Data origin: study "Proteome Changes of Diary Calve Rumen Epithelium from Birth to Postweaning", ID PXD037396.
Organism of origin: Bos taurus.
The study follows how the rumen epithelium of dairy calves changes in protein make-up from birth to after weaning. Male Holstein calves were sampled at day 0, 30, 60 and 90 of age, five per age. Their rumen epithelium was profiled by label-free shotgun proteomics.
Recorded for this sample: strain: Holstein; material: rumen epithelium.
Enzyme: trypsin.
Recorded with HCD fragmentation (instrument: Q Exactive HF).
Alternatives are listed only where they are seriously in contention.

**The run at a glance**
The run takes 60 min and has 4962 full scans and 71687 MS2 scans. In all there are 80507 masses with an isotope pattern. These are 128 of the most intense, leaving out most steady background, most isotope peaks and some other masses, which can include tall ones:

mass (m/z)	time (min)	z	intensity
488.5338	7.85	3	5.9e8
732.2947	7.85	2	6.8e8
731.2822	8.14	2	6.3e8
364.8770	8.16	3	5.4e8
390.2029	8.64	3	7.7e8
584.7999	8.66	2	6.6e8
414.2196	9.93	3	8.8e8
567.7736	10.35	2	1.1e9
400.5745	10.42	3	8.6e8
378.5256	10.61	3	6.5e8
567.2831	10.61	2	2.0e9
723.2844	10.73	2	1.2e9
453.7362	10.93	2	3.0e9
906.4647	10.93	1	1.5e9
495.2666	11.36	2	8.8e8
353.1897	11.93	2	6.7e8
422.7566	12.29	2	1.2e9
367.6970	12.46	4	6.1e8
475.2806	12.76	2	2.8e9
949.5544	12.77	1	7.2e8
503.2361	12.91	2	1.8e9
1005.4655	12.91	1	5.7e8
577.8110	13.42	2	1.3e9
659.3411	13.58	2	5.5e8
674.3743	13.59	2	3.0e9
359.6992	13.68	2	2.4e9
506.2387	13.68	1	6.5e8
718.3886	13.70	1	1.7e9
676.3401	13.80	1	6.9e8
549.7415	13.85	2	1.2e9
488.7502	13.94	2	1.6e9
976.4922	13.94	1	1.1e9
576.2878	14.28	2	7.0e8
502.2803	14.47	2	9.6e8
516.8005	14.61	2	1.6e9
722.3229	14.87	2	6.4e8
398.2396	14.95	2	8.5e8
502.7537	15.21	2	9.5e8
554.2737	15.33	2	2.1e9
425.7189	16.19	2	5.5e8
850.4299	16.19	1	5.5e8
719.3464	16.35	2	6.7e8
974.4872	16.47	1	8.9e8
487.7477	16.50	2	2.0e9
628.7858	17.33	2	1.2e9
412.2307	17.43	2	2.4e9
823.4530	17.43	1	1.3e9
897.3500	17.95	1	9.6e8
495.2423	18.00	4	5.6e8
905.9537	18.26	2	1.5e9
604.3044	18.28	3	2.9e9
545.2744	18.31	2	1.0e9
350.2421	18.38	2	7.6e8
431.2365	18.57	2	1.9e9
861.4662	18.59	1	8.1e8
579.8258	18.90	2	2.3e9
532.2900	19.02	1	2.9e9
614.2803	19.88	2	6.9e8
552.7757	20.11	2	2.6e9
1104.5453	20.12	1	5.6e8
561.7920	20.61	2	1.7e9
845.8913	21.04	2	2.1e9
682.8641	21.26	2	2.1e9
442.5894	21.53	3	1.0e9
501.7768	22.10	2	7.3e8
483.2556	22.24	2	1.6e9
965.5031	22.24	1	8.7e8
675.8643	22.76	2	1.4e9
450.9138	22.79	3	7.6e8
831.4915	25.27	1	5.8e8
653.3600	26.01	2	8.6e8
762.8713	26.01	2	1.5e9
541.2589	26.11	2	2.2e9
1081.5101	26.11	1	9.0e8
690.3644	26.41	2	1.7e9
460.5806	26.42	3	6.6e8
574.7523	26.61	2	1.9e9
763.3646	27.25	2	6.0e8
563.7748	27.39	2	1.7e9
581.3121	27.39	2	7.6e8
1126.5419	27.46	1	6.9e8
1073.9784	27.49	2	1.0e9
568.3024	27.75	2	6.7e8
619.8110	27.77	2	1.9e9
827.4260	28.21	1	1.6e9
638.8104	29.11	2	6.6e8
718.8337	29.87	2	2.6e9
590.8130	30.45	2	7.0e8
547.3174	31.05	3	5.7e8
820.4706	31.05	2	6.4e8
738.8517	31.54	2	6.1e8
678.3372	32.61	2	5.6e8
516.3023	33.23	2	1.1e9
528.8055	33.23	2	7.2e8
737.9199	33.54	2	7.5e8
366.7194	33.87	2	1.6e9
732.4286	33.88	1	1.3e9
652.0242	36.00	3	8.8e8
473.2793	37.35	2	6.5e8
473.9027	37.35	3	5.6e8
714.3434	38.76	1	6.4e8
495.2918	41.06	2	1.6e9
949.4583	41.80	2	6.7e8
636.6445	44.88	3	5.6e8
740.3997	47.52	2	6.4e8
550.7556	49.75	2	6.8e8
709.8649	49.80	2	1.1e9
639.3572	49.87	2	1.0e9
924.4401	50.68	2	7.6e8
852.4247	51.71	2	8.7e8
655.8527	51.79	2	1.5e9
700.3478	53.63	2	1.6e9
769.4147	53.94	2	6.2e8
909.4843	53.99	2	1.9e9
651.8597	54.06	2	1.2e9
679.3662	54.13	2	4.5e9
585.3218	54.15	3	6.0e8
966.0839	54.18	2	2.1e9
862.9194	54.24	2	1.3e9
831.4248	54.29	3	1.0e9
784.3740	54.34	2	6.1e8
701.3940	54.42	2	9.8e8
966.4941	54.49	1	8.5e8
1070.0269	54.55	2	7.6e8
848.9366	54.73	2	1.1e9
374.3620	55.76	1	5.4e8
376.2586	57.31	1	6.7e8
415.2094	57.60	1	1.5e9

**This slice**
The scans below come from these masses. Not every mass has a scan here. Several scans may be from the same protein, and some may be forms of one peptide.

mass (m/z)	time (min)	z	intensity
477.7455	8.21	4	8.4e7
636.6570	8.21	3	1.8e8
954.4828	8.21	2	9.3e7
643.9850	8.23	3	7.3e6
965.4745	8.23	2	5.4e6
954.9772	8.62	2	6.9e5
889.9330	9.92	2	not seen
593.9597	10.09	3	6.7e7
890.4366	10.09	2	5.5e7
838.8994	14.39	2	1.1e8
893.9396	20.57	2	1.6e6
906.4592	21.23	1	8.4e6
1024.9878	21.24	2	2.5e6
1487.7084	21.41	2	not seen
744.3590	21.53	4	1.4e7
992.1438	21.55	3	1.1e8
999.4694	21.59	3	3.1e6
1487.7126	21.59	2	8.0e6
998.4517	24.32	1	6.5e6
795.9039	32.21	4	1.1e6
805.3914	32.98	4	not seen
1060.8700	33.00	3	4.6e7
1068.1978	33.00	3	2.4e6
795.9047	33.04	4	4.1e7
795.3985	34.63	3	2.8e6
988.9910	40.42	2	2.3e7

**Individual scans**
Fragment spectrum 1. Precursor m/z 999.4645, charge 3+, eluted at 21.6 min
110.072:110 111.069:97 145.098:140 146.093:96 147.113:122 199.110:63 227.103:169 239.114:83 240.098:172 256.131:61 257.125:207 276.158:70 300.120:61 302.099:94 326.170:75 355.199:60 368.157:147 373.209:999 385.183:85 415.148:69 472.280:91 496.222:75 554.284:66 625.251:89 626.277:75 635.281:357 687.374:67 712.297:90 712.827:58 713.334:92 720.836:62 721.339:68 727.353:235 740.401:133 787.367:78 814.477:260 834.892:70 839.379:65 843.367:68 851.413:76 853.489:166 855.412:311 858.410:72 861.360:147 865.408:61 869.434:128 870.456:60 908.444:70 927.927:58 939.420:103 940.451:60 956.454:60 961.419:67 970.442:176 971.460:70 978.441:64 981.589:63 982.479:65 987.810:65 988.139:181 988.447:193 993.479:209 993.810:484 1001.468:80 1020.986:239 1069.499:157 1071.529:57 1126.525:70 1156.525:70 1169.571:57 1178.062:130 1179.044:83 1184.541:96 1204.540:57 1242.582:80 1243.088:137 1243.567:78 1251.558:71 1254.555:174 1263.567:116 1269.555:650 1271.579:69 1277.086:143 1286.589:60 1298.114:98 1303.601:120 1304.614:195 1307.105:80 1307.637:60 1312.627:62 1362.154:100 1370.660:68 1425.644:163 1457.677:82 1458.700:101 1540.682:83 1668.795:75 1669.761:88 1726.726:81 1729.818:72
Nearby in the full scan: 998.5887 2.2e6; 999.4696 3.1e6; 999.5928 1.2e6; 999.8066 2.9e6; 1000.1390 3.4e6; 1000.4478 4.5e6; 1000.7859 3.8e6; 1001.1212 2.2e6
Peptide call: QQQQESQVPEVHVEQQQQESQVPEK with a sodium ion in place of a proton (+21.982 Da) (unlocalised), probability 90%
Protein: Involucrin (IVL, A0ABI0P6Q9)
Labelled peaks: 147.113 -> y1, 276.158 -> y2, 373.209 -> y3, 472.280 -> y4, 687.374 -> y6, 1457.677 -> y12, 1020.986 -> y17++, 1178.062 -> y20++, 1242.582 -> y21++, 1370.660 -> y23++, 257.125 -> b2, 385.183 -> b3, 956.454 -> b8, 1204.540 -> b10, 1303.601 -> b11, 720.836 -> b12++, 1668.795 -> b14, 834.892 -> b14++, 1312.627 -> b22++, 1425.644 -> b24++, 355.199 -> y3-H2O, 1169.571 -> y20-NH3++, 1298.114 -> y22-NH3++, 1362.154 -> y23-NH3++, 239.114 -> b2-H2O, 240.098 -> b2-NH3, 368.157 -> b3-NH3, 496.222 -> b4-NH3, 625.251 -> b5-NH3, 712.297 -> b6-NH3, 839.379 -> b7-H2O, 939.420 -> b8-NH3, 1286.589 -> b11-NH3, 1254.555 -> b21-NH3++, 993.479 -> precursor-H2O+++, 993.810 -> precursor-NH3+++, 199.110 -> int PE-CO, 227.103 -> int PE, 110.072 -> immonium H, 721.339 -> b12++ 13C, 1243.088 -> y21++ 13C

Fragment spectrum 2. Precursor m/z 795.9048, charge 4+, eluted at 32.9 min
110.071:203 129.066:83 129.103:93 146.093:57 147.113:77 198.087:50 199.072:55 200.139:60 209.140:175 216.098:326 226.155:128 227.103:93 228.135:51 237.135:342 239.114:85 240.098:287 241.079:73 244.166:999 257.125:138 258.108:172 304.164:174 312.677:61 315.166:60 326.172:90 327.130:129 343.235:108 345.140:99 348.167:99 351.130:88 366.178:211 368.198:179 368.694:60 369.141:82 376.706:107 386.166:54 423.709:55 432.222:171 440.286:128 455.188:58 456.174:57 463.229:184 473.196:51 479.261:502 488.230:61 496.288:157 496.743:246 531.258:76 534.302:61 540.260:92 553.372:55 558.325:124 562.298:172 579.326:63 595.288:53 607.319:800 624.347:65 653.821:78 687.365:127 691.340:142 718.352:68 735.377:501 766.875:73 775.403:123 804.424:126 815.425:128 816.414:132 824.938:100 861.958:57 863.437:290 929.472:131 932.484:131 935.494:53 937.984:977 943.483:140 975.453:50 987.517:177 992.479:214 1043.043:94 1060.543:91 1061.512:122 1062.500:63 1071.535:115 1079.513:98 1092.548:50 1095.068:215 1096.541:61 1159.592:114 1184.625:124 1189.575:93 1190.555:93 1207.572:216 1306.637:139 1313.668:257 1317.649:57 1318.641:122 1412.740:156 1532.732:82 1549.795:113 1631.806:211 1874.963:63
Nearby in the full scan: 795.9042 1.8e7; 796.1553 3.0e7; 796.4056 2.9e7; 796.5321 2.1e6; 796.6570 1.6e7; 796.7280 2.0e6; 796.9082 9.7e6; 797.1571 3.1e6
Peptide call: HVELQQQESQVPEVHVELQQQESQVPK, probability 99%
Protein: Involucrin (IVL, A0ABI0P6Q9)
Labelled peaks: 147.113 -> y1, 244.166 -> y2, 343.235 -> y3, 558.325 -> y5, 687.365 -> y6, 815.425 -> y7, 943.483 -> y8, 1071.535 -> y9, 1184.625 -> y10, 1313.668 -> y11, 1412.740 -> y12, 1549.795 -> y13, 775.403 -> y13++, 824.938 -> y14++, 1874.963 -> y16, 937.984 -> y16++, 987.517 -> y17++, 1095.068 -> y19++, 1159.592 -> y20++, 237.135 -> b2, 366.178 -> b3, 479.261 -> b4, 607.319 -> b5, 304.164 -> b5++, 735.377 -> b6, 863.437 -> b7, 432.222 -> b7++, 992.479 -> b8, 496.743 -> b8++, 1079.513 -> b9, 540.260 -> b9++, 1207.572 -> b10, 1306.637 -> b11, 653.821 -> b11++, 1532.732 -> b13, 766.875 -> b13++, 1631.806 -> b14, 129.103 -> y1-H2O, 226.155 -> y2-H2O, 929.472 -> y16-NH3++, 1043.043 -> y18-NH3++, 348.167 -> b3-H2O, 718.352 -> b6-NH3, 423.709 -> b7-NH3++, 975.453 -> b8-NH3, 488.230 -> b8-NH3++, 531.258 -> b9-H2O++, 1190.555 -> b10-NH3, 595.288 -> b10-H2O++, 209.140 -> a2, 579.326 -> a5, 198.087 -> int SQ-H2O, 200.139 -> int QV-CO, 216.098 -> int SQ, 227.103 -> int PE, 228.135 -> int QV, 240.098 -> int QE-H2O, 257.125 -> int QQ, 258.108 -> int QE, 315.166 -> int SQV, 326.172 -> int VPE, 327.130 -> int QES-H2O, 345.140 -> int QES, 386.166 -> int QQE, 463.229 -> int PEVH, 473.196 -> int QQES, 562.298 -> int PEVHV, 691.340 -> int PEVHVE, 110.071 -> immonium H

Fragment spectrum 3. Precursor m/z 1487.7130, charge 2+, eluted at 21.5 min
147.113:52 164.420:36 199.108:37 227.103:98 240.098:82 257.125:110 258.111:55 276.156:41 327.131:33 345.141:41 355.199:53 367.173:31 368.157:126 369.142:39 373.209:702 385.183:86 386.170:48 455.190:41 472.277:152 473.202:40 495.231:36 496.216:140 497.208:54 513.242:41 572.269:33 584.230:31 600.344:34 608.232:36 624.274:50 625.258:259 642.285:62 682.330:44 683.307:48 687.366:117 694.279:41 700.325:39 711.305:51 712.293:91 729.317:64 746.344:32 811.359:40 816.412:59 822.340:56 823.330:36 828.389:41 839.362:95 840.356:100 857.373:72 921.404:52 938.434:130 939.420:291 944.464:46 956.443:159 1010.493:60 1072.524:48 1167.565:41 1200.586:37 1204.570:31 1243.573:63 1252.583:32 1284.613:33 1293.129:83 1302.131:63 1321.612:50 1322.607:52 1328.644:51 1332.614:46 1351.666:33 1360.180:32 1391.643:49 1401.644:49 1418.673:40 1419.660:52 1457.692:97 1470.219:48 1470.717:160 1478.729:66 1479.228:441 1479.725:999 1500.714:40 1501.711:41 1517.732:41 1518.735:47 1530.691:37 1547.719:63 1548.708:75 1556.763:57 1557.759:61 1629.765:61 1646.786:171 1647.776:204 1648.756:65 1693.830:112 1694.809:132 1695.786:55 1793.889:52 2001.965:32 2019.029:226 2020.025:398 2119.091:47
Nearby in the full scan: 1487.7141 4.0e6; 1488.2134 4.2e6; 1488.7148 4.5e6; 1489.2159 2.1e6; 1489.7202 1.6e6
Relative to scan 1, the neutral mass is about 21.96 Da lighter. Recurring here: that scan's b3, b8, y1, y2, y3, y4, y6 and y12.
Peptide call: QQQQESQVPEVHVEQQQQESQVPEK, probability 99%
Protein: Involucrin (IVL, A0ABI0P6Q9)
Labelled peaks: 147.113 -> y1, 276.156 -> y2, 373.209 -> y3, 472.277 -> y4, 600.344 -> y5, 687.366 -> y6, 816.412 -> y7, 944.464 -> y8, 1072.524 -> y9, 1200.586 -> y10, 1328.644 -> y11, 1457.692 -> y12, 1556.763 -> y13, 1693.830 -> y14, 257.125 -> b2, 385.183 -> b3, 513.242 -> b4, 642.285 -> b5, 729.317 -> b6, 857.373 -> b7, 956.443 -> b8, 1418.673 -> b12, 1517.732 -> b13, 1646.786 -> b14, 355.199 -> y3-H2O, 2001.965 -> y17-NH3, 240.098 -> b2-NH3, 367.173 -> b3-H2O, 368.157 -> b3-NH3, 495.231 -> b4-H2O, 496.216 -> b4-NH3, 624.274 -> b5-H2O, 625.258 -> b5-NH3, 711.305 -> b6-H2O, 712.293 -> b6-NH3, 839.362 -> b7-H2O, 840.356 -> b7-NH3, 938.434 -> b8-H2O, 939.420 -> b8-NH3, 1401.644 -> b12-NH3, 1500.714 -> b13-NH3, 1629.765 -> b14-NH3, 1243.573 -> b21-NH3++, 199.108 -> int PE-CO, 227.103 -> int PE, 327.131 -> int QES-H2O, 345.141 -> int QES, 386.170 -> int QQE, 473.202 -> int QQES, 1501.711 -> b13-NH3 13C, 1518.735 -> b13 13C, 1557.759 -> y13 13C, 1647.776 -> b14 13C

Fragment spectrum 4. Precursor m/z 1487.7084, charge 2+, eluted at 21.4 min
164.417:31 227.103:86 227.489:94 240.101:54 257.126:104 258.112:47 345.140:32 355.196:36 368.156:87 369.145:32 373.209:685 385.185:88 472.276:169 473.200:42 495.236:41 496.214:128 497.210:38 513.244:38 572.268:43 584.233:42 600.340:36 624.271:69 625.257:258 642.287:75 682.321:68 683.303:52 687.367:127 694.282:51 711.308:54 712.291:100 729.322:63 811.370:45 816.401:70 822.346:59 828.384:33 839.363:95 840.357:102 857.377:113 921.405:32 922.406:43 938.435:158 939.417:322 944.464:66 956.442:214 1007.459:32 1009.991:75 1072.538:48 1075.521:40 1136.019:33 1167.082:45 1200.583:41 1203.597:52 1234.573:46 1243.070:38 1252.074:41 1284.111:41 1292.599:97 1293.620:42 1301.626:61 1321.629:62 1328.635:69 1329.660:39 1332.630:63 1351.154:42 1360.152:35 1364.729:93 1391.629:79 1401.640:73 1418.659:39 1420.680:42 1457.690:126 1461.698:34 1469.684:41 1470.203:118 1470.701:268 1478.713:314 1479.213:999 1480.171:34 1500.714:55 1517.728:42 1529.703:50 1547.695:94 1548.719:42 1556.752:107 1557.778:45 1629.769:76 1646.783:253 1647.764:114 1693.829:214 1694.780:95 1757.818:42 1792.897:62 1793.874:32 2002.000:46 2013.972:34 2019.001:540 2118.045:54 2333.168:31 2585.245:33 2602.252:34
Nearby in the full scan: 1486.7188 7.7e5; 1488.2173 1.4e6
The same precursor as scan 3 and at about the same time. The peaks in common include scan 3's y7, y8, y9, y10, y11, y12, y13 and y14.
Peptide call: QQQQESQVPEVHVEQQQQESQVPEK, probability 99%
Protein: Involucrin (IVL, A0ABI0P6Q9)
Labelled peaks: 373.209 -> y3, 472.276 -> y4, 600.340 -> y5, 687.367 -> y6, 816.401 -> y7, 944.464 -> y8, 1072.538 -> y9, 1200.583 -> y10, 1328.635 -> y11, 1457.690 -> y12, 1556.752 -> y13, 1693.829 -> y14, 1792.897 -> y15, 2019.001 -> y17, 1009.991 -> y17++, 2118.045 -> y18, 2333.168 -> y20, 1167.082 -> y20++, 257.126 -> b2, 385.185 -> b3, 513.244 -> b4, 642.287 -> b5, 729.322 -> b6, 857.377 -> b7, 956.442 -> b8, 1418.659 -> b12, 1517.728 -> b13, 1646.783 -> b14, 1252.074 -> b21++, 2602.252 -> b22, 1301.626 -> b22++, 355.196 -> y3-H2O, 1351.154 -> y23-NH3++, 240.101 -> b2-NH3, 368.156 -> b3-NH3, 495.236 -> b4-H2O, 496.214 -> b4-NH3, 624.271 -> b5-H2O, 625.257 -> b5-NH3, 711.308 -> b6-H2O, 712.291 -> b6-NH3, 839.363 -> b7-H2O, 840.357 -> b7-NH3, 938.435 -> b8-H2O, 939.417 -> b8-NH3, 1401.640 -> b12-NH3, 1500.714 -> b13-NH3, 1629.769 -> b14-NH3, 1757.818 -> b15-NH3, 1007.459 -> b17-NH3++, 1136.019 -> b19-NH3++, 1243.070 -> b21-H2O++, 1292.599 -> b22-H2O++, 1478.713 -> precursor-H2O++, 1479.213 -> precursor-NH3++, 227.103 -> int PE, 345.140 -> int QES, 473.200 -> int QQES

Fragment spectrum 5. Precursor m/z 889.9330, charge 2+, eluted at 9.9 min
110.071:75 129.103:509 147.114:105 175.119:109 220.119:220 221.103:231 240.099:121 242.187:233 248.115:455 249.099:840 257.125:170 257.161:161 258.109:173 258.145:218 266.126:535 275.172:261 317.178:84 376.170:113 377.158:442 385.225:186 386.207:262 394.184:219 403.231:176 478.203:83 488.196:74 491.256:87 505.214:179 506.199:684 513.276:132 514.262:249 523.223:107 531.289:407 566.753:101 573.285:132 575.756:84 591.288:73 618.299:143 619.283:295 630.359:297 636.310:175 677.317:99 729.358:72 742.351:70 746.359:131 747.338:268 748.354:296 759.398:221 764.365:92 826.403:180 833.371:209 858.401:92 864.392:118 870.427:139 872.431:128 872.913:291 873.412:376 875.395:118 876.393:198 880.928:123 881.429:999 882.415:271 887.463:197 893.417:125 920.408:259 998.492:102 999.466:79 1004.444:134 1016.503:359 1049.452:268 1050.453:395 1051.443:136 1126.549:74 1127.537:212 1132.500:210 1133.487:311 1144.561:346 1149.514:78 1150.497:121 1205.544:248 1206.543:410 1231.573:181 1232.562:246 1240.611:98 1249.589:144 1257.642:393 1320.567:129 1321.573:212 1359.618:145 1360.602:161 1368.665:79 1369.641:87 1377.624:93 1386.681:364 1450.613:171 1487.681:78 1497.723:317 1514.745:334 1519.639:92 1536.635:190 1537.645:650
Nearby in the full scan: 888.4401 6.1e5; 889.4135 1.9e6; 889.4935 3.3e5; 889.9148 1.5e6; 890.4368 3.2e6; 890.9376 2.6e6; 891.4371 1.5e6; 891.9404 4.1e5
Peptide call: QHQELQEQQVQQQK, probability 90%
Protein: Involucrin (IVL, A0ABI0P6Q9)
Labelled peaks: 147.114 -> y1, 275.172 -> y2, 403.231 -> y3, 531.289 -> y4, 630.359 -> y5, 266.126 -> b2, 394.184 -> b3, 523.223 -> b4, 636.310 -> b5, 764.365 -> b6, 893.417 -> b7, 129.103 -> y1-H2O, 257.161 -> y2-H2O, 258.145 -> y2-NH3, 386.207 -> y3-NH3, 513.276 -> y4-H2O, 514.262 -> y4-NH3, 998.492 -> y8-NH3, 1126.549 -> y9-NH3, 1368.665 -> y11-NH3, 248.115 -> b2-H2O, 249.099 -> b2-NH3, 376.170 -> b3-H2O, 377.158 -> b3-NH3, 505.214 -> b4-H2O, 506.199 -> b4-NH3, 618.299 -> b5-H2O, 619.283 -> b5-NH3, 746.359 -> b6-H2O, 747.338 -> b6-NH3, 875.395 -> b7-H2O, 876.393 -> b7-NH3, 1004.444 -> b8-NH3, 1132.500 -> b9-NH3, 566.753 -> b9-NH3++, 1231.573 -> b10-NH3, 1359.618 -> b11-NH3, 1487.681 -> b12-NH3, 881.429 -> precursor-NH3++, 240.099 -> int QE-H2O, 257.125 -> int QQ, 258.109 -> int QE, 110.071 -> immonium H

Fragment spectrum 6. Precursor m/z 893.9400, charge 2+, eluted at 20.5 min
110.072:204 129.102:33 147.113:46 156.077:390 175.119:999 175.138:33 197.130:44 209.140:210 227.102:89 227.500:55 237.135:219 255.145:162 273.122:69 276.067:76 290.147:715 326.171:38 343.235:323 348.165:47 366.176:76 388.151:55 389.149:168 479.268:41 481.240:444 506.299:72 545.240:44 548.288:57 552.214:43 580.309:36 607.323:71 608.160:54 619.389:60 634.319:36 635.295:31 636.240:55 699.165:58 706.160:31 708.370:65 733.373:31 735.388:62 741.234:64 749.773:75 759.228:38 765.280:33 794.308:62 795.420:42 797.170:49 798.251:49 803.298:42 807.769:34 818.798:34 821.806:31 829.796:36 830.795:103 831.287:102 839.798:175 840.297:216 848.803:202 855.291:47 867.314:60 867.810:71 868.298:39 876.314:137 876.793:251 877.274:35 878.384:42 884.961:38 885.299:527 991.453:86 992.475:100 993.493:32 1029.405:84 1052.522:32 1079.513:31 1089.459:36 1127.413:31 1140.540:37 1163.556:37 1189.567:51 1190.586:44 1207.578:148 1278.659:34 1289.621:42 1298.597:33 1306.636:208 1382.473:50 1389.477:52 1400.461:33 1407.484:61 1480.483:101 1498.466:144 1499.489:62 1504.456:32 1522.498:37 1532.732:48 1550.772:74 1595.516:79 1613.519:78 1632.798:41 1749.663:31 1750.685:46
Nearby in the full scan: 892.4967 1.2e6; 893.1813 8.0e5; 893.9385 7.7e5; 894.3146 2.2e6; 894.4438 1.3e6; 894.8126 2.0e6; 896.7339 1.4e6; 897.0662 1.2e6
Against scan 2, this peptide measures about 1393.72 Da lighter. Recurring here: scan 2's b4, b5, b6, b8, b9, b10, b11 and b13. Shifted by that mass: that scan's y16 to 481.240 (y4 here).
Peptide call: HVELQQQESQVPEVH, probability 99%
Protein: Involucrin (IVL, A0ABI0P6Q9)
Labelled peaks: 156.077 -> y1, 255.145 -> y2, 481.240 -> y4, 580.309 -> y5, 708.370 -> y6, 1550.772 -> y13, 237.135 -> b2, 366.176 -> b3, 479.268 -> b4, 607.323 -> b5, 735.388 -> b6, 992.475 -> b8, 1079.513 -> b9, 1207.578 -> b10, 1306.636 -> b11, 1532.732 -> b13, 1163.556 -> y10-NH3, 1632.798 -> y14-NH3, 348.165 -> b3-H2O, 1189.567 -> b10-H2O, 1289.621 -> b11-NH3, 209.140 -> a2, 326.171 -> int VPE, 110.072 -> immonium H

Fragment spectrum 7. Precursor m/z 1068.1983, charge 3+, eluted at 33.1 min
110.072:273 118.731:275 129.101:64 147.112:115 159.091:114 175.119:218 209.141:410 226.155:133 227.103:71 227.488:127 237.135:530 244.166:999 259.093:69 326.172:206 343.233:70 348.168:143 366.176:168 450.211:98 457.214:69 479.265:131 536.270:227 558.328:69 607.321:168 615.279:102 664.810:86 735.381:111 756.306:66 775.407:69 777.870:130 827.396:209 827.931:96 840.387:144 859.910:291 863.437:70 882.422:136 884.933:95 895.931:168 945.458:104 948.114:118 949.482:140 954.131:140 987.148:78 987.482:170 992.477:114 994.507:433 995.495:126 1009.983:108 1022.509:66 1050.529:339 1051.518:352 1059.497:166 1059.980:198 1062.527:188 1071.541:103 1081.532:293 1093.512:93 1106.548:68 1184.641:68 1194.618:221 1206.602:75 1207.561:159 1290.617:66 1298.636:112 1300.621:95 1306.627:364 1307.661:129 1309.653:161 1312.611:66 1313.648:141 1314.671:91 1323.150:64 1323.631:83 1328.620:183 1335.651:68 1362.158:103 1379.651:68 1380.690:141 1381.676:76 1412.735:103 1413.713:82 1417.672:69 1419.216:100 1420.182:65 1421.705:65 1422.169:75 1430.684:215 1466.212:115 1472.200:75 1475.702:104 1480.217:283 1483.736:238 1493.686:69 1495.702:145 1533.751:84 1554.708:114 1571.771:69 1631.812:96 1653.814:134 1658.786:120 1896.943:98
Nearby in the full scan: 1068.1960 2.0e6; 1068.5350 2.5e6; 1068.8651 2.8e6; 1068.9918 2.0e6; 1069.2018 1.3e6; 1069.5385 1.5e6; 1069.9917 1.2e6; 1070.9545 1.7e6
Against scan 2, the neutral mass is about 21.98 Da heavier. The peaks in common include scan 2's y2, y3, y5, y9, y10, y11, y12 and y13++. Shifted by that mass, divided by the ion's charge: that scan's b13 to 1554.708, b13++ to 777.870, b14 to 1653.814, y16 to 1896.943.
Peptide call: HVELQQQESQVPEVHVELQQQESQVPK, carrying a sodium ion in place of a proton (+21.982 Da) at an undetermined site, probability 90%
Protein: Involucrin (IVL, A0ABI0P6Q9)
Labelled peaks: 147.112 -> y1, 244.166 -> y2, 343.233 -> y3, 558.328 -> y5, 1071.541 -> y9, 536.270 -> y9++, 1184.641 -> y10, 1313.648 -> y11, 1412.735 -> y12, 775.407 -> y13++, 1896.943 -> y16, 1062.527 -> y18++, 1298.636 -> y22++, 1419.216 -> y24++, 1483.736 -> y25++, 1022.509 -> y26+++, 237.135 -> b2, 366.176 -> b3, 479.265 -> b4, 607.321 -> b5, 735.381 -> b6, 863.437 -> b7, 992.477 -> b8, 1207.561 -> b10, 1306.627 -> b11, 1554.708 -> b13, 777.870 -> b13++, 1653.814 -> b14, 827.396 -> b14++, 895.931 -> b15++, 945.458 -> b16++, 1009.983 -> b17++, 1323.150 -> b22++, 1430.684 -> b24++, 1480.217 -> b25++, 129.101 -> y1-H2O, 226.155 -> y2-H2O, 1631.812 -> y14-NH3, 348.168 -> b3-H2O, 1422.169 -> b24-NH3++, 209.141 -> a2, 110.072 -> immonium H

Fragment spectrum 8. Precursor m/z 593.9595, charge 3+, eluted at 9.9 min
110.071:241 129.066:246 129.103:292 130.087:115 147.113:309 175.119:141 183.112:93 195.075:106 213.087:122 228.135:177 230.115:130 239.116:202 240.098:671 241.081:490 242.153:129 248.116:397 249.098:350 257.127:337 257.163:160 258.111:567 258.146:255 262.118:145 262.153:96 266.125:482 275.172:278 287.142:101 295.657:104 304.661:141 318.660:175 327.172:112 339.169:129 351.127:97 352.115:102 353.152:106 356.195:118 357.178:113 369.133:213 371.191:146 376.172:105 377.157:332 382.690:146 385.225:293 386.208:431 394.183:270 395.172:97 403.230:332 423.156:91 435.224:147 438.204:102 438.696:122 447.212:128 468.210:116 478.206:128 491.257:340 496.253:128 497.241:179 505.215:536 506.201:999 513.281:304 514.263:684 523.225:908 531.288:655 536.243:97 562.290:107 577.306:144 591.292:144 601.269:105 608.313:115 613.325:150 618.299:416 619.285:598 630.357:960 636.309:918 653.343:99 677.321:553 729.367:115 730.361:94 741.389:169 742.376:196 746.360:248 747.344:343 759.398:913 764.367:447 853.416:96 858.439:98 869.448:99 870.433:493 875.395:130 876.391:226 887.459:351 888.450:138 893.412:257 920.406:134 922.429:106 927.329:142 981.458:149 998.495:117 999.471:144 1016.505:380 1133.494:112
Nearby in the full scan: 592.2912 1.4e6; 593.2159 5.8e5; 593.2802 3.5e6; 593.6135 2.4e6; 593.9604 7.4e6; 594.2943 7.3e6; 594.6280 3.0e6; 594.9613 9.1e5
Peptide call: QHQELQEQEVQQQK, probability 99%
Protein: Involucrin (IVL, A0ABI0P6Q9) (or a close relative)
Labelled peaks: 147.113 -> y1, 275.172 -> y2, 403.230 -> y3, 531.288 -> y4, 630.357 -> y5, 759.398 -> y6, 887.459 -> y7, 1016.505 -> y8, 266.125 -> b2, 394.183 -> b3, 523.225 -> b4, 262.118 -> b4++, 636.309 -> b5, 318.660 -> b5++, 764.367 -> b6, 382.690 -> b6++, 893.412 -> b7, 447.212 -> b7++, 129.103 -> y1-H2O, 130.087 -> y1-NH3, 257.163 -> y2-H2O, 258.146 -> y2-NH3, 386.208 -> y3-NH3, 513.281 -> y4-H2O, 514.263 -> y4-NH3, 613.325 -> y5-NH3, 741.389 -> y6-H2O, 742.376 -> y6-NH3, 869.448 -> y7-H2O, 870.433 -> y7-NH3, 435.224 -> y7-H2O++, 998.495 -> y8-H2O, 999.471 -> y8-NH3, 248.116 -> b2-H2O, 249.098 -> b2-NH3, 376.172 -> b3-H2O, 377.157 -> b3-NH3, 505.215 -> b4-H2O, 506.201 -> b4-NH3, 618.299 -> b5-H2O, 619.285 -> b5-NH3, 746.360 -> b6-H2O, 747.344 -> b6-NH3, 875.395 -> b7-H2O, 876.391 -> b7-NH3, 438.204 -> b7-H2O++, 438.696 -> b7-NH3++, 1133.494 -> b9-NH3, 608.313 -> a5, 228.135 -> int VQ, 230.115 -> int QE-CO, 240.098 -> int QE-H2O, 257.127 -> int QQ, 258.111 -> int QE, 339.169 -> int QEV-H2O, 356.195 -> int VQQ, 357.178 -> int QEV, 371.191 -> int QEL, 110.071 -> immonium H

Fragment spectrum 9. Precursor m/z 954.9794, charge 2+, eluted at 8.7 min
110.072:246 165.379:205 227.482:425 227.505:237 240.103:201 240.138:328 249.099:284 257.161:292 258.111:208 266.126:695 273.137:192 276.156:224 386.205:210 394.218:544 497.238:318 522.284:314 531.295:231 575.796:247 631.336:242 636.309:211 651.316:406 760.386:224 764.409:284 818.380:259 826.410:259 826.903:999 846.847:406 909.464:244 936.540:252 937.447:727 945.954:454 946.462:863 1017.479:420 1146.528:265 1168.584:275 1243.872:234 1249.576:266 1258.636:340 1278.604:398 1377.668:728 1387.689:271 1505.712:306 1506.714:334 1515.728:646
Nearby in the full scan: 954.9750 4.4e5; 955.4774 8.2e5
Peptide call: KQHQELQEQEVQQQ[+0.9840]K, probability 75% or KQHQELQEQEVQ[+0.9840]QQK, probability 20%
The doubt is over which residue is modified.
Protein: Involucrin (IVL, A0ABI0P6Q9) (or a close relative)
Labelled peaks, taking the likeliest candidate: 276.156 -> y2, 631.336 -> y5, 760.386 -> y6, 1017.479 -> y8, 1258.636 -> y10, 1387.689 -> y11, 1515.728 -> y12, 826.903 -> y13++, 257.161 -> b2, 394.218 -> b3, 522.284 -> b4, 651.316 -> b5, 764.409 -> b6, 1278.604 -> b10, 1377.668 -> b11, 1505.712 -> b12, 386.205 -> y3-H2O, 818.380 -> y13-NH3++, 240.138 -> b2-NH3, 945.954 -> precursor-H2O++, 946.462 -> precursor-NH3++, 258.111 -> int QE, 266.126 -> int QH, 110.072 -> immonium H, 1506.714 -> b12 13C

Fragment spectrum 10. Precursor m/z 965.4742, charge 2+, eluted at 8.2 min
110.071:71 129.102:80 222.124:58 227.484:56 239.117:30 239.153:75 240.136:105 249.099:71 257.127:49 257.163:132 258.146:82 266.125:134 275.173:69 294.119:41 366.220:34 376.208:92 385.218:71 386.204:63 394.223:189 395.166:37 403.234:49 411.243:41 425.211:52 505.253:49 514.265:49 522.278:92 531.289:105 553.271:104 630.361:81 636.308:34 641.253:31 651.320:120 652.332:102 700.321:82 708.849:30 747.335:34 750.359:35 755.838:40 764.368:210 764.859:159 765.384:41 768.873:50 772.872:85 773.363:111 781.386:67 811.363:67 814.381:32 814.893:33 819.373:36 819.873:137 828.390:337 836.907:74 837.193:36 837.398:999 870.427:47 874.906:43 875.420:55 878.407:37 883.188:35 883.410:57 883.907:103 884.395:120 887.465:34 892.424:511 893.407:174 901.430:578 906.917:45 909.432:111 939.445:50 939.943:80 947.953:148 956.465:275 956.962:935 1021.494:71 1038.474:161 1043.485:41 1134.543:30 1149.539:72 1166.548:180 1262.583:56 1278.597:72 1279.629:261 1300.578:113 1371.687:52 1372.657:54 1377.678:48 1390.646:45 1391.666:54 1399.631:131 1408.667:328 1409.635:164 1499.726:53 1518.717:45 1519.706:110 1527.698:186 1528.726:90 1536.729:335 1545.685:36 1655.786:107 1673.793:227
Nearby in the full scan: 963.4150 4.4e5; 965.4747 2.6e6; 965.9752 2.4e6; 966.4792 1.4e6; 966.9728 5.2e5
Compared with scan 8, this peptide measures about 150.08 Da heavier. Recurring here: that scan's y2, y3, y4 and y5.
Peptide call: KQHQELQEQEVQQQK with a sodium ion in place of a proton (+21.982 Da); the site is not settled, probability 90%
Protein: Involucrin (IVL, A0ABI0P6Q9) (or a close relative)
Labelled peaks: 275.173 -> y2, 403.234 -> y3, 531.289 -> y4, 630.361 -> y5, 781.386 -> y6, 909.432 -> y7, 1038.474 -> y8, 1166.548 -> y9, 1279.629 -> y10, 1408.667 -> y11, 1536.729 -> y12, 768.873 -> y12++, 1673.793 -> y13, 837.398 -> y13++, 901.430 -> y14++, 257.163 -> b2, 394.223 -> b3, 522.278 -> b4, 651.320 -> b5, 1021.494 -> b8, 1300.578 -> b10, 1399.631 -> b11, 700.321 -> b11++, 1527.698 -> b12, 764.368 -> b12++, 1655.786 -> b13, 828.390 -> b13++, 892.424 -> b14++, 129.102 -> y1-H2O, 258.146 -> y2-NH3, 385.218 -> y3-H2O, 386.204 -> y3-NH3, 514.265 -> y4-NH3, 1262.583 -> y10-NH3, 1390.646 -> y11-H2O, 1391.666 -> y11-NH3, 1518.717 -> y12-H2O, 1519.706 -> y12-NH3, 239.153 -> b2-H2O, 240.136 -> b2-NH3, 376.208 -> b3-H2O, 505.253 -> b4-NH3, 875.420 -> b7-NH3, 755.838 -> b12-NH3++, 819.373 -> b13-H2O++, 819.873 -> b13-NH3++, 883.410 -> b14-H2O++, 883.907 -> b14-NH3++, 366.220 -> a3, 1499.726 -> a12, 956.465 -> precursor-H2O++, 956.962 -> precursor-NH3++, 257.127 -> int QQ, 266.125 -> int QH, 395.166 -> int HQE, 110.071 -> immonium H

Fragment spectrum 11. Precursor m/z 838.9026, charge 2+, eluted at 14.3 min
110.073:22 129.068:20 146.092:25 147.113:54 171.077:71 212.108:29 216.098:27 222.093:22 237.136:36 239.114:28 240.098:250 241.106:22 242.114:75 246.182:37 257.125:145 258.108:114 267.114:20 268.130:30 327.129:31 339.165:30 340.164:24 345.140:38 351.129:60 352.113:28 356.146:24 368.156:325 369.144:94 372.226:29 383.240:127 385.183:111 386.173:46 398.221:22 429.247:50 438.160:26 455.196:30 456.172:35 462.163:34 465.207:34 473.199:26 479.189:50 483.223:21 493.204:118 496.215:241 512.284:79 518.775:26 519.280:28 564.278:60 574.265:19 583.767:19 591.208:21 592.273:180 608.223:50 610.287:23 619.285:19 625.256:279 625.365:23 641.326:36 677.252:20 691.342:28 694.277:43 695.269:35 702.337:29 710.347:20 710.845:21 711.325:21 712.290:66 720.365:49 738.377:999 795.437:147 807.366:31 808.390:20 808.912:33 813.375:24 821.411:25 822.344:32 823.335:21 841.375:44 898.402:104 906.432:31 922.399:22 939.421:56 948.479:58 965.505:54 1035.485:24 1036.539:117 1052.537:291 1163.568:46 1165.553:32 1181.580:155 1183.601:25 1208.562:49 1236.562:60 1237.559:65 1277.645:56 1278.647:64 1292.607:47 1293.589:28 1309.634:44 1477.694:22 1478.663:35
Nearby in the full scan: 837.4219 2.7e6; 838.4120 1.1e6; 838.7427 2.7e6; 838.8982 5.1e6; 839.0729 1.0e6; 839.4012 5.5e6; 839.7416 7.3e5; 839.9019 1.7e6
Peptide call: [-17.0265]-QQQQESQVPEEHVK, probability 99%
Protein: Involucrin (IVL, A0ABI0P6Q9)
Labelled peaks: 147.113 -> y1, 246.182 -> y2, 383.240 -> y3, 512.284 -> y4, 641.326 -> y5, 738.377 -> y6, 965.505 -> y8, 1052.537 -> y9, 1181.580 -> y10, 1309.634 -> y11, 240.098 -> b2, 368.156 -> b3, 496.215 -> b4, 625.256 -> b5, 712.290 -> b6, 939.421 -> b8, 720.365 -> y6-H2O, 948.479 -> y8-NH3, 1163.568 -> y10-H2O, 1292.607 -> y11-NH3, 710.347 -> y12-H2O++, 710.845 -> y12-NH3++, 351.129 -> b3-NH3, 479.189 -> b4-NH3, 694.277 -> b6-H2O, 695.269 -> b6-NH3, 822.344 -> b7-H2O, 922.399 -> b8-NH3, 340.164 -> a3, 216.098 -> int SQ, 237.136 -> int HV, 257.125 -> int QQ, 258.108 -> int QE, 327.129 -> int QES-H2O, 345.140 -> int QES, 356.146 -> int PEE, 385.183 -> int QQQ, 473.199 -> int QQES, 493.204 -> int PEEH, 592.273 -> int PEEHV, 110.073 -> immonium H

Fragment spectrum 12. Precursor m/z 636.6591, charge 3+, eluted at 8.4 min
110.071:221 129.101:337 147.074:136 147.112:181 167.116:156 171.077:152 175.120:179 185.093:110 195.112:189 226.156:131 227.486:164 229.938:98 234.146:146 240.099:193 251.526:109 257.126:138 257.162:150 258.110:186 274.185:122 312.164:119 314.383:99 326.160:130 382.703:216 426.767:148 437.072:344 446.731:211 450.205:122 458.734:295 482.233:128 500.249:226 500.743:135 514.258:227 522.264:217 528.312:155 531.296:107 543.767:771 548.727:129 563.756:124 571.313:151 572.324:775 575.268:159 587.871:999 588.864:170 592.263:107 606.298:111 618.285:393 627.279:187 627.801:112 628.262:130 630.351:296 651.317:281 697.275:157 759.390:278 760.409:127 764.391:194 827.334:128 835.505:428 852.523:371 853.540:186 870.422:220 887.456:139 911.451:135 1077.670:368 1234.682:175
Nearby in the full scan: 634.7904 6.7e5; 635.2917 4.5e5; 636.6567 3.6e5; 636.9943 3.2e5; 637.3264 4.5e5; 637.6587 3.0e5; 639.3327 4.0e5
Against scan 10, the neutral mass is about 21.98 Da lighter. Shared peaks include scan 10's b2, b5 and y5. Shifted by that mass: scan 10's y6 to 759.390, y7 to 887.456.
Peptide call: KQHQELQEQEVQQQK, probability 99%
Protein: Involucrin (IVL, A0ABI0P6Q9) (or a close relative)
Labelled peaks: 147.112 -> y1, 630.351 -> y5, 759.390 -> y6, 887.456 -> y7, 257.162 -> b2, 522.264 -> b4, 651.317 -> b5, 326.160 -> b5++, 764.391 -> b6, 382.703 -> b6++, 446.731 -> b7++, 129.101 -> y1-H2O, 514.258 -> y4-NH3, 870.422 -> y7-NH3, 110.071 -> immonium H

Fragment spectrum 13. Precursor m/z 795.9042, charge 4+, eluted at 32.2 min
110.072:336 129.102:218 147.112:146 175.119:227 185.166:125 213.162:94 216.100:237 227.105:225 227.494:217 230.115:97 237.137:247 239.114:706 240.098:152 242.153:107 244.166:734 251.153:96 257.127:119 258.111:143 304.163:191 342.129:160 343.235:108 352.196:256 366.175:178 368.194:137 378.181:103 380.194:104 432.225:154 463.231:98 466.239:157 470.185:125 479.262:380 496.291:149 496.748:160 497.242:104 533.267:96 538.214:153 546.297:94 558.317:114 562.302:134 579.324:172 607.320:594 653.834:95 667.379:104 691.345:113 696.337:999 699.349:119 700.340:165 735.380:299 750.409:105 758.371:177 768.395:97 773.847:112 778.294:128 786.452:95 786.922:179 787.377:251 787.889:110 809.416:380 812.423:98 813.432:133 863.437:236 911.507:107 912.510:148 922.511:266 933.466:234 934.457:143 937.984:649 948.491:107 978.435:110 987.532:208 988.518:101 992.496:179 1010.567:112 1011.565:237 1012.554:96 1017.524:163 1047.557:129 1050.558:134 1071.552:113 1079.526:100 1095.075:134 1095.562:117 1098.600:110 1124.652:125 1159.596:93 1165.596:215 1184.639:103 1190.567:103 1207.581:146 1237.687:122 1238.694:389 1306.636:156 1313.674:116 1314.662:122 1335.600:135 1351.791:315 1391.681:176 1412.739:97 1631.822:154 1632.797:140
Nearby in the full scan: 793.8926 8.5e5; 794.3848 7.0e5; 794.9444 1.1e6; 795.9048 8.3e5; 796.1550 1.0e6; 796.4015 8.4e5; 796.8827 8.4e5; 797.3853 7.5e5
The same precursor as scan 2. Recurring here: scan 2's y9, y10, y11, y12, y16++, y17++, y19++ and y20++.
Peptide call: HVELQQQESQVPEVHVELQQQESQVPK, probability 99%
Protein: Involucrin (IVL, A0ABI0P6Q9)
Labelled peaks: 147.112 -> y1, 244.166 -> y2, 343.235 -> y3, 558.317 -> y5, 1071.552 -> y9, 1184.639 -> y10, 1313.674 -> y11, 1412.739 -> y12, 937.984 -> y16++, 987.532 -> y17++, 1095.075 -> y19++, 1159.596 -> y20++, 237.137 -> b2, 366.175 -> b3, 479.262 -> b4, 607.320 -> b5, 304.163 -> b5++, 735.380 -> b6, 368.194 -> b6++, 863.437 -> b7, 432.225 -> b7++, 992.496 -> b8, 496.748 -> b8++, 1079.526 -> b9, 1207.581 -> b10, 1306.636 -> b11, 653.834 -> b11++, 1631.822 -> b14, 934.457 -> b16++, 129.102 -> y1-H2O, 1190.567 -> b10-NH3, 758.371 -> b13-NH3++, 579.324 -> a5, 463.231 -> int PEVH, 562.302 -> int PEVHV, 691.345 -> int PEVHVE, 110.072 -> immonium H

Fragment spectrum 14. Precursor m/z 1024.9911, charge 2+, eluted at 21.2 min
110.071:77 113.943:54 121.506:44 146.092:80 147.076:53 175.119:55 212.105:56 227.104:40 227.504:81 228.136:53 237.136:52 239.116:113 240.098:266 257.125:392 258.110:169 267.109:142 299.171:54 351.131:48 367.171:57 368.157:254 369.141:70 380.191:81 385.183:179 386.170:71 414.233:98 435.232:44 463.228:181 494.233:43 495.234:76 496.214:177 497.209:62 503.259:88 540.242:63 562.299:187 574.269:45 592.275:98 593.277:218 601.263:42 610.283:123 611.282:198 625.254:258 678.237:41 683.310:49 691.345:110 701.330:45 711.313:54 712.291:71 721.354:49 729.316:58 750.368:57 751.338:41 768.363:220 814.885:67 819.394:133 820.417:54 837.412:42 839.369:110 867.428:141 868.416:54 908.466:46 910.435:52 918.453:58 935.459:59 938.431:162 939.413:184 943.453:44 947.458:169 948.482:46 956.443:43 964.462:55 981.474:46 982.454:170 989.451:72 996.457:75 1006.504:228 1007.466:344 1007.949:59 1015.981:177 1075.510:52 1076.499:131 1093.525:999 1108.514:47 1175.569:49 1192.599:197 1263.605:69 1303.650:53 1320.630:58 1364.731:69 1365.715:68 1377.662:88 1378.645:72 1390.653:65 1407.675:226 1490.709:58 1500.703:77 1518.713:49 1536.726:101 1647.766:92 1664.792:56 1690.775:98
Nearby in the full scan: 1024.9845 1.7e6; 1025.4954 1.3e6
Against scan 4, this peptide measures about 925.43 Da lighter. Recurring here: that scan's b2, b3, b6 and b8. Moved by the same mass: scan 4's y18 to 1192.599 (y10 here).
Peptide call: QQQQESQVPEVHVEQQQ, probability 99%
Protein: Involucrin (IVL, A0ABI0P6Q9)
Labelled peaks: 147.076 -> y1, 768.363 -> y6, 867.428 -> y7, 1093.525 -> y9, 1192.599 -> y10, 1407.675 -> y12, 1536.726 -> y13, 1664.792 -> y14, 257.125 -> b2, 385.183 -> b3, 729.316 -> b6, 956.443 -> b8, 258.110 -> y2-NH3, 386.170 -> y3-NH3, 751.338 -> y6-NH3, 1075.510 -> y9-H2O, 1076.499 -> y9-NH3, 1175.569 -> y10-NH3, 1390.653 -> y12-NH3, 1518.713 -> y13-H2O, 1647.766 -> y14-NH3, 239.116 -> b2-H2O, 240.098 -> b2-NH3, 367.171 -> b3-H2O, 368.157 -> b3-NH3, 495.234 -> b4-H2O, 496.214 -> b4-NH3, 625.254 -> b5-NH3, 711.313 -> b6-H2O, 712.291 -> b6-NH3, 839.369 -> b7-H2O, 938.431 -> b8-H2O, 939.413 -> b8-NH3, 1263.605 -> b11-H2O, 701.330 -> b12-NH3++, 1500.703 -> b13-NH3, 750.368 -> b13-H2O++, 814.885 -> b14-H2O++, 1015.981 -> precursor-H2O++, 227.104 -> int PE, 228.136 -> int QV, 237.136 -> int VH, 463.228 -> int PEVH, 494.233 -> int HVEQ, 562.299 -> int PEVHV, 691.345 -> int PEVHVE, 110.071 -> immonium H

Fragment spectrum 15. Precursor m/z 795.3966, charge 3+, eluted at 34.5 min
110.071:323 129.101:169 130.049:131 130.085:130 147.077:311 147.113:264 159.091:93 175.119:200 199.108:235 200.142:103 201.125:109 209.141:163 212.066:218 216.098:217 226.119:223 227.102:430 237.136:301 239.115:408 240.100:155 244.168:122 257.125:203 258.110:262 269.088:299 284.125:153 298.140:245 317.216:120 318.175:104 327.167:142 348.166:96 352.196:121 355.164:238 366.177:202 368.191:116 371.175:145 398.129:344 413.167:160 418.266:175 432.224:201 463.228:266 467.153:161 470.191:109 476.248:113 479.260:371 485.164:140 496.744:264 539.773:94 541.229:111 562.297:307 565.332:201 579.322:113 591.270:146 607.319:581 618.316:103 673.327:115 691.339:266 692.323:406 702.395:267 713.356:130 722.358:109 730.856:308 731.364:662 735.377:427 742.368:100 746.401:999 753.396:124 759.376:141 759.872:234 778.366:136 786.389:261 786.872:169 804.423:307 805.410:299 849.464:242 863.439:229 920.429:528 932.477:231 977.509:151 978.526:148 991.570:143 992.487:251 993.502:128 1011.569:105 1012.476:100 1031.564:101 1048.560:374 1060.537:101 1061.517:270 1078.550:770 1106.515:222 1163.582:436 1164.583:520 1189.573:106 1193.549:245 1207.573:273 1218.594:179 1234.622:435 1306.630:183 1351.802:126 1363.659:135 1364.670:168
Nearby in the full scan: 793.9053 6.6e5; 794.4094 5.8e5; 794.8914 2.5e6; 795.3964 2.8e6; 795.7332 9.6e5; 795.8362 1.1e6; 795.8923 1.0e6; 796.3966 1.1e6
Compared with scan 6, this peptide measures about 597.30 Da heavier. The peaks in common include scan 6's b2, b3, b4, b5, b6, b8, b10 and b11. Shifted by that mass: scan 6's y1 to 753.396 (y6 here), y4 to 1078.550 (y9 here).
Peptide call: HVELQQQESQVPEVHVELQQ, probability 99%
Protein: Involucrin (IVL, A0ABI0P6Q9)
Labelled peaks: 147.077 -> y1, 753.396 -> y6, 1078.550 -> y9, 539.773 -> y9++, 237.136 -> b2, 366.177 -> b3, 479.260 -> b4, 607.319 -> b5, 735.377 -> b6, 368.191 -> b6++, 863.439 -> b7, 432.224 -> b7++, 992.487 -> b8, 496.744 -> b8++, 1207.573 -> b10, 1306.630 -> b11, 130.049 -> y1-NH3, 257.125 -> y2-H2O, 258.110 -> y2-NH3, 1060.537 -> y9-H2O, 348.166 -> b3-H2O, 1061.517 -> b9-H2O, 1189.573 -> b10-H2O, 209.141 -> a2, 579.322 -> a5, 463.228 -> int PEVH, 562.297 -> int PEVHV, 691.339 -> int PEVHVE, 110.071 -> immonium H

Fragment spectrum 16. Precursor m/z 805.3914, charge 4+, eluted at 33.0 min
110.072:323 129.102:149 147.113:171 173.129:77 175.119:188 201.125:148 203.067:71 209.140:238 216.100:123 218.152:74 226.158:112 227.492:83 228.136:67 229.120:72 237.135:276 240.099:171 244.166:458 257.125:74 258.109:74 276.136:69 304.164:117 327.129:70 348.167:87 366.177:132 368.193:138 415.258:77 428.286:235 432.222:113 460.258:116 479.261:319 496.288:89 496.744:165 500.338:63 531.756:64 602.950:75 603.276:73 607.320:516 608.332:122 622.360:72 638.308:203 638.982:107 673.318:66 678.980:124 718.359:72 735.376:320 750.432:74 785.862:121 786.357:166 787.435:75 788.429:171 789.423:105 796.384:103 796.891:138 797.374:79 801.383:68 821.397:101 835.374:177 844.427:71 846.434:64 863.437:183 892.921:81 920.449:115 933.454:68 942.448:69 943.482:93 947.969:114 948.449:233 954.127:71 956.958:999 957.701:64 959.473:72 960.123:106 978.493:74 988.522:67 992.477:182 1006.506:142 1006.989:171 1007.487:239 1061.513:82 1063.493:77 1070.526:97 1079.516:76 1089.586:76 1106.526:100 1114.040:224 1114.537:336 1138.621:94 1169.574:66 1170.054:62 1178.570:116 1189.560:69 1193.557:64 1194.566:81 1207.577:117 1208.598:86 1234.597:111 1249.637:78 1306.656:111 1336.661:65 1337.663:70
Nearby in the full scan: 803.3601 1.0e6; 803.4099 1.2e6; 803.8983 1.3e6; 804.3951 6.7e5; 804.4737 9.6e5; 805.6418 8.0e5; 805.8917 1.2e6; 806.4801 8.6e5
Against scan 2, this peptide measures about 37.95 Da heavier. Recurring here: that scan's b8, b8++, b9, b10, b11, y1, y2 and y8. Shifted by that mass, divided by the ion's charge: that scan's y16++ to 956.958, y17++ to 1006.506, y19++ to 1114.040, y20++ to 1178.570.
Peptide call: HVELQQQESQVPEVHVELQQQESQVPK + a potassium ion in place of a proton (+37.956 Da) (site open), probability 90%
Protein: Involucrin (IVL, A0ABI0P6Q9)
Labelled peaks: 147.113 -> y1, 244.166 -> y2, 943.482 -> y8, 956.958 -> y16++, 638.308 -> y16+++, 1006.506 -> y17++, 1070.526 -> y18++, 1114.040 -> y19++, 1178.570 -> y20++, 237.135 -> b2, 366.177 -> b3, 479.261 -> b4, 607.320 -> b5, 304.164 -> b5++, 735.376 -> b6, 368.193 -> b6++, 863.437 -> b7, 432.222 -> b7++, 992.477 -> b8, 496.744 -> b8++, 1079.516 -> b9, 1207.577 -> b10, 1306.656 -> b11, 835.374 -> b14++, 602.950 -> b15+++, 678.980 -> b17+++, 129.102 -> y1-H2O, 947.969 -> y16-H2O++, 948.449 -> y16-NH3++, 1169.574 -> y20-H2O++, 1170.054 -> y20-NH3++, 348.167 -> b3-H2O, 718.359 -> b6-NH3, 1061.513 -> b9-H2O, 1189.560 -> b10-H2O, 1193.557 -> b20-H2O++, 209.140 -> a2, 201.125 -> int VE-CO, 216.100 -> int SQ, 228.136 -> int QV, 229.120 -> int VE, 240.099 -> int QE-H2O, 257.125 -> int QQ, 258.109 -> int QE, 110.072 -> immonium H, 1114.537 -> y19++ 13C

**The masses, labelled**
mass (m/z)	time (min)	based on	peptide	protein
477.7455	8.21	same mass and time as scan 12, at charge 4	KQHQELQEQEVQQQK	IVL (or a close relative)
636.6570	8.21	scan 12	KQHQELQEQEVQQQK	IVL (or a close relative)
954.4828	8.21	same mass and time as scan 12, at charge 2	KQHQELQEQEVQQQK	IVL (or a close relative)
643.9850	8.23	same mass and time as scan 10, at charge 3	KQHQELQEQEVQQQK with a sodium ion in place of a proton (+21.982 Da); the site is not settled	IVL (or a close relative)
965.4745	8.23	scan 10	KQHQELQEQEVQQQK plus a sodium ion in place of a proton (+21.982 Da), site not determined	IVL (or a close relative)
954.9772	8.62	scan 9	KQHQELQEQEVQQQ[+0.9840]K (site uncertain)	IVL (or a close relative)
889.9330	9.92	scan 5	QHQELQEQQVQQQK	IVL
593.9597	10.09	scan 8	QHQELQEQEVQQQK	IVL (or a close relative)
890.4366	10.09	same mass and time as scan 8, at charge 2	QHQELQEQEVQQQK	IVL (or a close relative)
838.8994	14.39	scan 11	[-17.0265]-QQQQESQVPEEHVK	IVL
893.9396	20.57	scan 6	HVELQQQESQVPEVH	IVL
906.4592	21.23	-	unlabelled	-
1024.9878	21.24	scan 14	QQQQESQVPEVHVEQQQ	IVL
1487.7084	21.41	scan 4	QQQQESQVPEVHVEQQQQESQVPEK	IVL
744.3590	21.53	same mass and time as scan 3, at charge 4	QQQQESQVPEVHVEQQQQESQVPEK	IVL
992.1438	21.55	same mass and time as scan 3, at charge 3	QQQQESQVPEVHVEQQQQESQVPEK	IVL
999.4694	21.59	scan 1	QQQQESQVPEVHVEQQQQESQVPEK with a sodium ion in place of a proton (+21.982 Da); the site is not settled	IVL
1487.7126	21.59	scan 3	QQQQESQVPEVHVEQQQQESQVPEK	IVL
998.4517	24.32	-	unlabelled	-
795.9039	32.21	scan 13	HVELQQQESQVPEVHVELQQQESQVPK	IVL
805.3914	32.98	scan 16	HVELQQQESQVPEVHVELQQQESQVPK with a potassium ion in place of a proton (+37.956 Da) (unlocalised)	IVL
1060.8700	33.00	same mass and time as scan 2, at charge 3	HVELQQQESQVPEVHVELQQQESQVPK	IVL
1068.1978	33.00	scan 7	HVELQQQESQVPEVHVELQQQESQVPK with a sodium ion in place of a proton (+21.982 Da) (unlocalised)	IVL
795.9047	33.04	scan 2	HVELQQQESQVPEVHVELQQQESQVPK	IVL
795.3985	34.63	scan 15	HVELQQQESQVPEVHVELQQ	IVL
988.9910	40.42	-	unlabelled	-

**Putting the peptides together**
- Scans 1, 2, 3, 4, 5, 6, 7, 8, 9, 10, 11, 12, 13, 14, 15 and 16: 9 peptides of Involucrin (IVL, A0ABI0P6Q9). These scans cover residues 230-295 and 300-314 of its 422 residues. 2 of the peptides could also come from a close relative.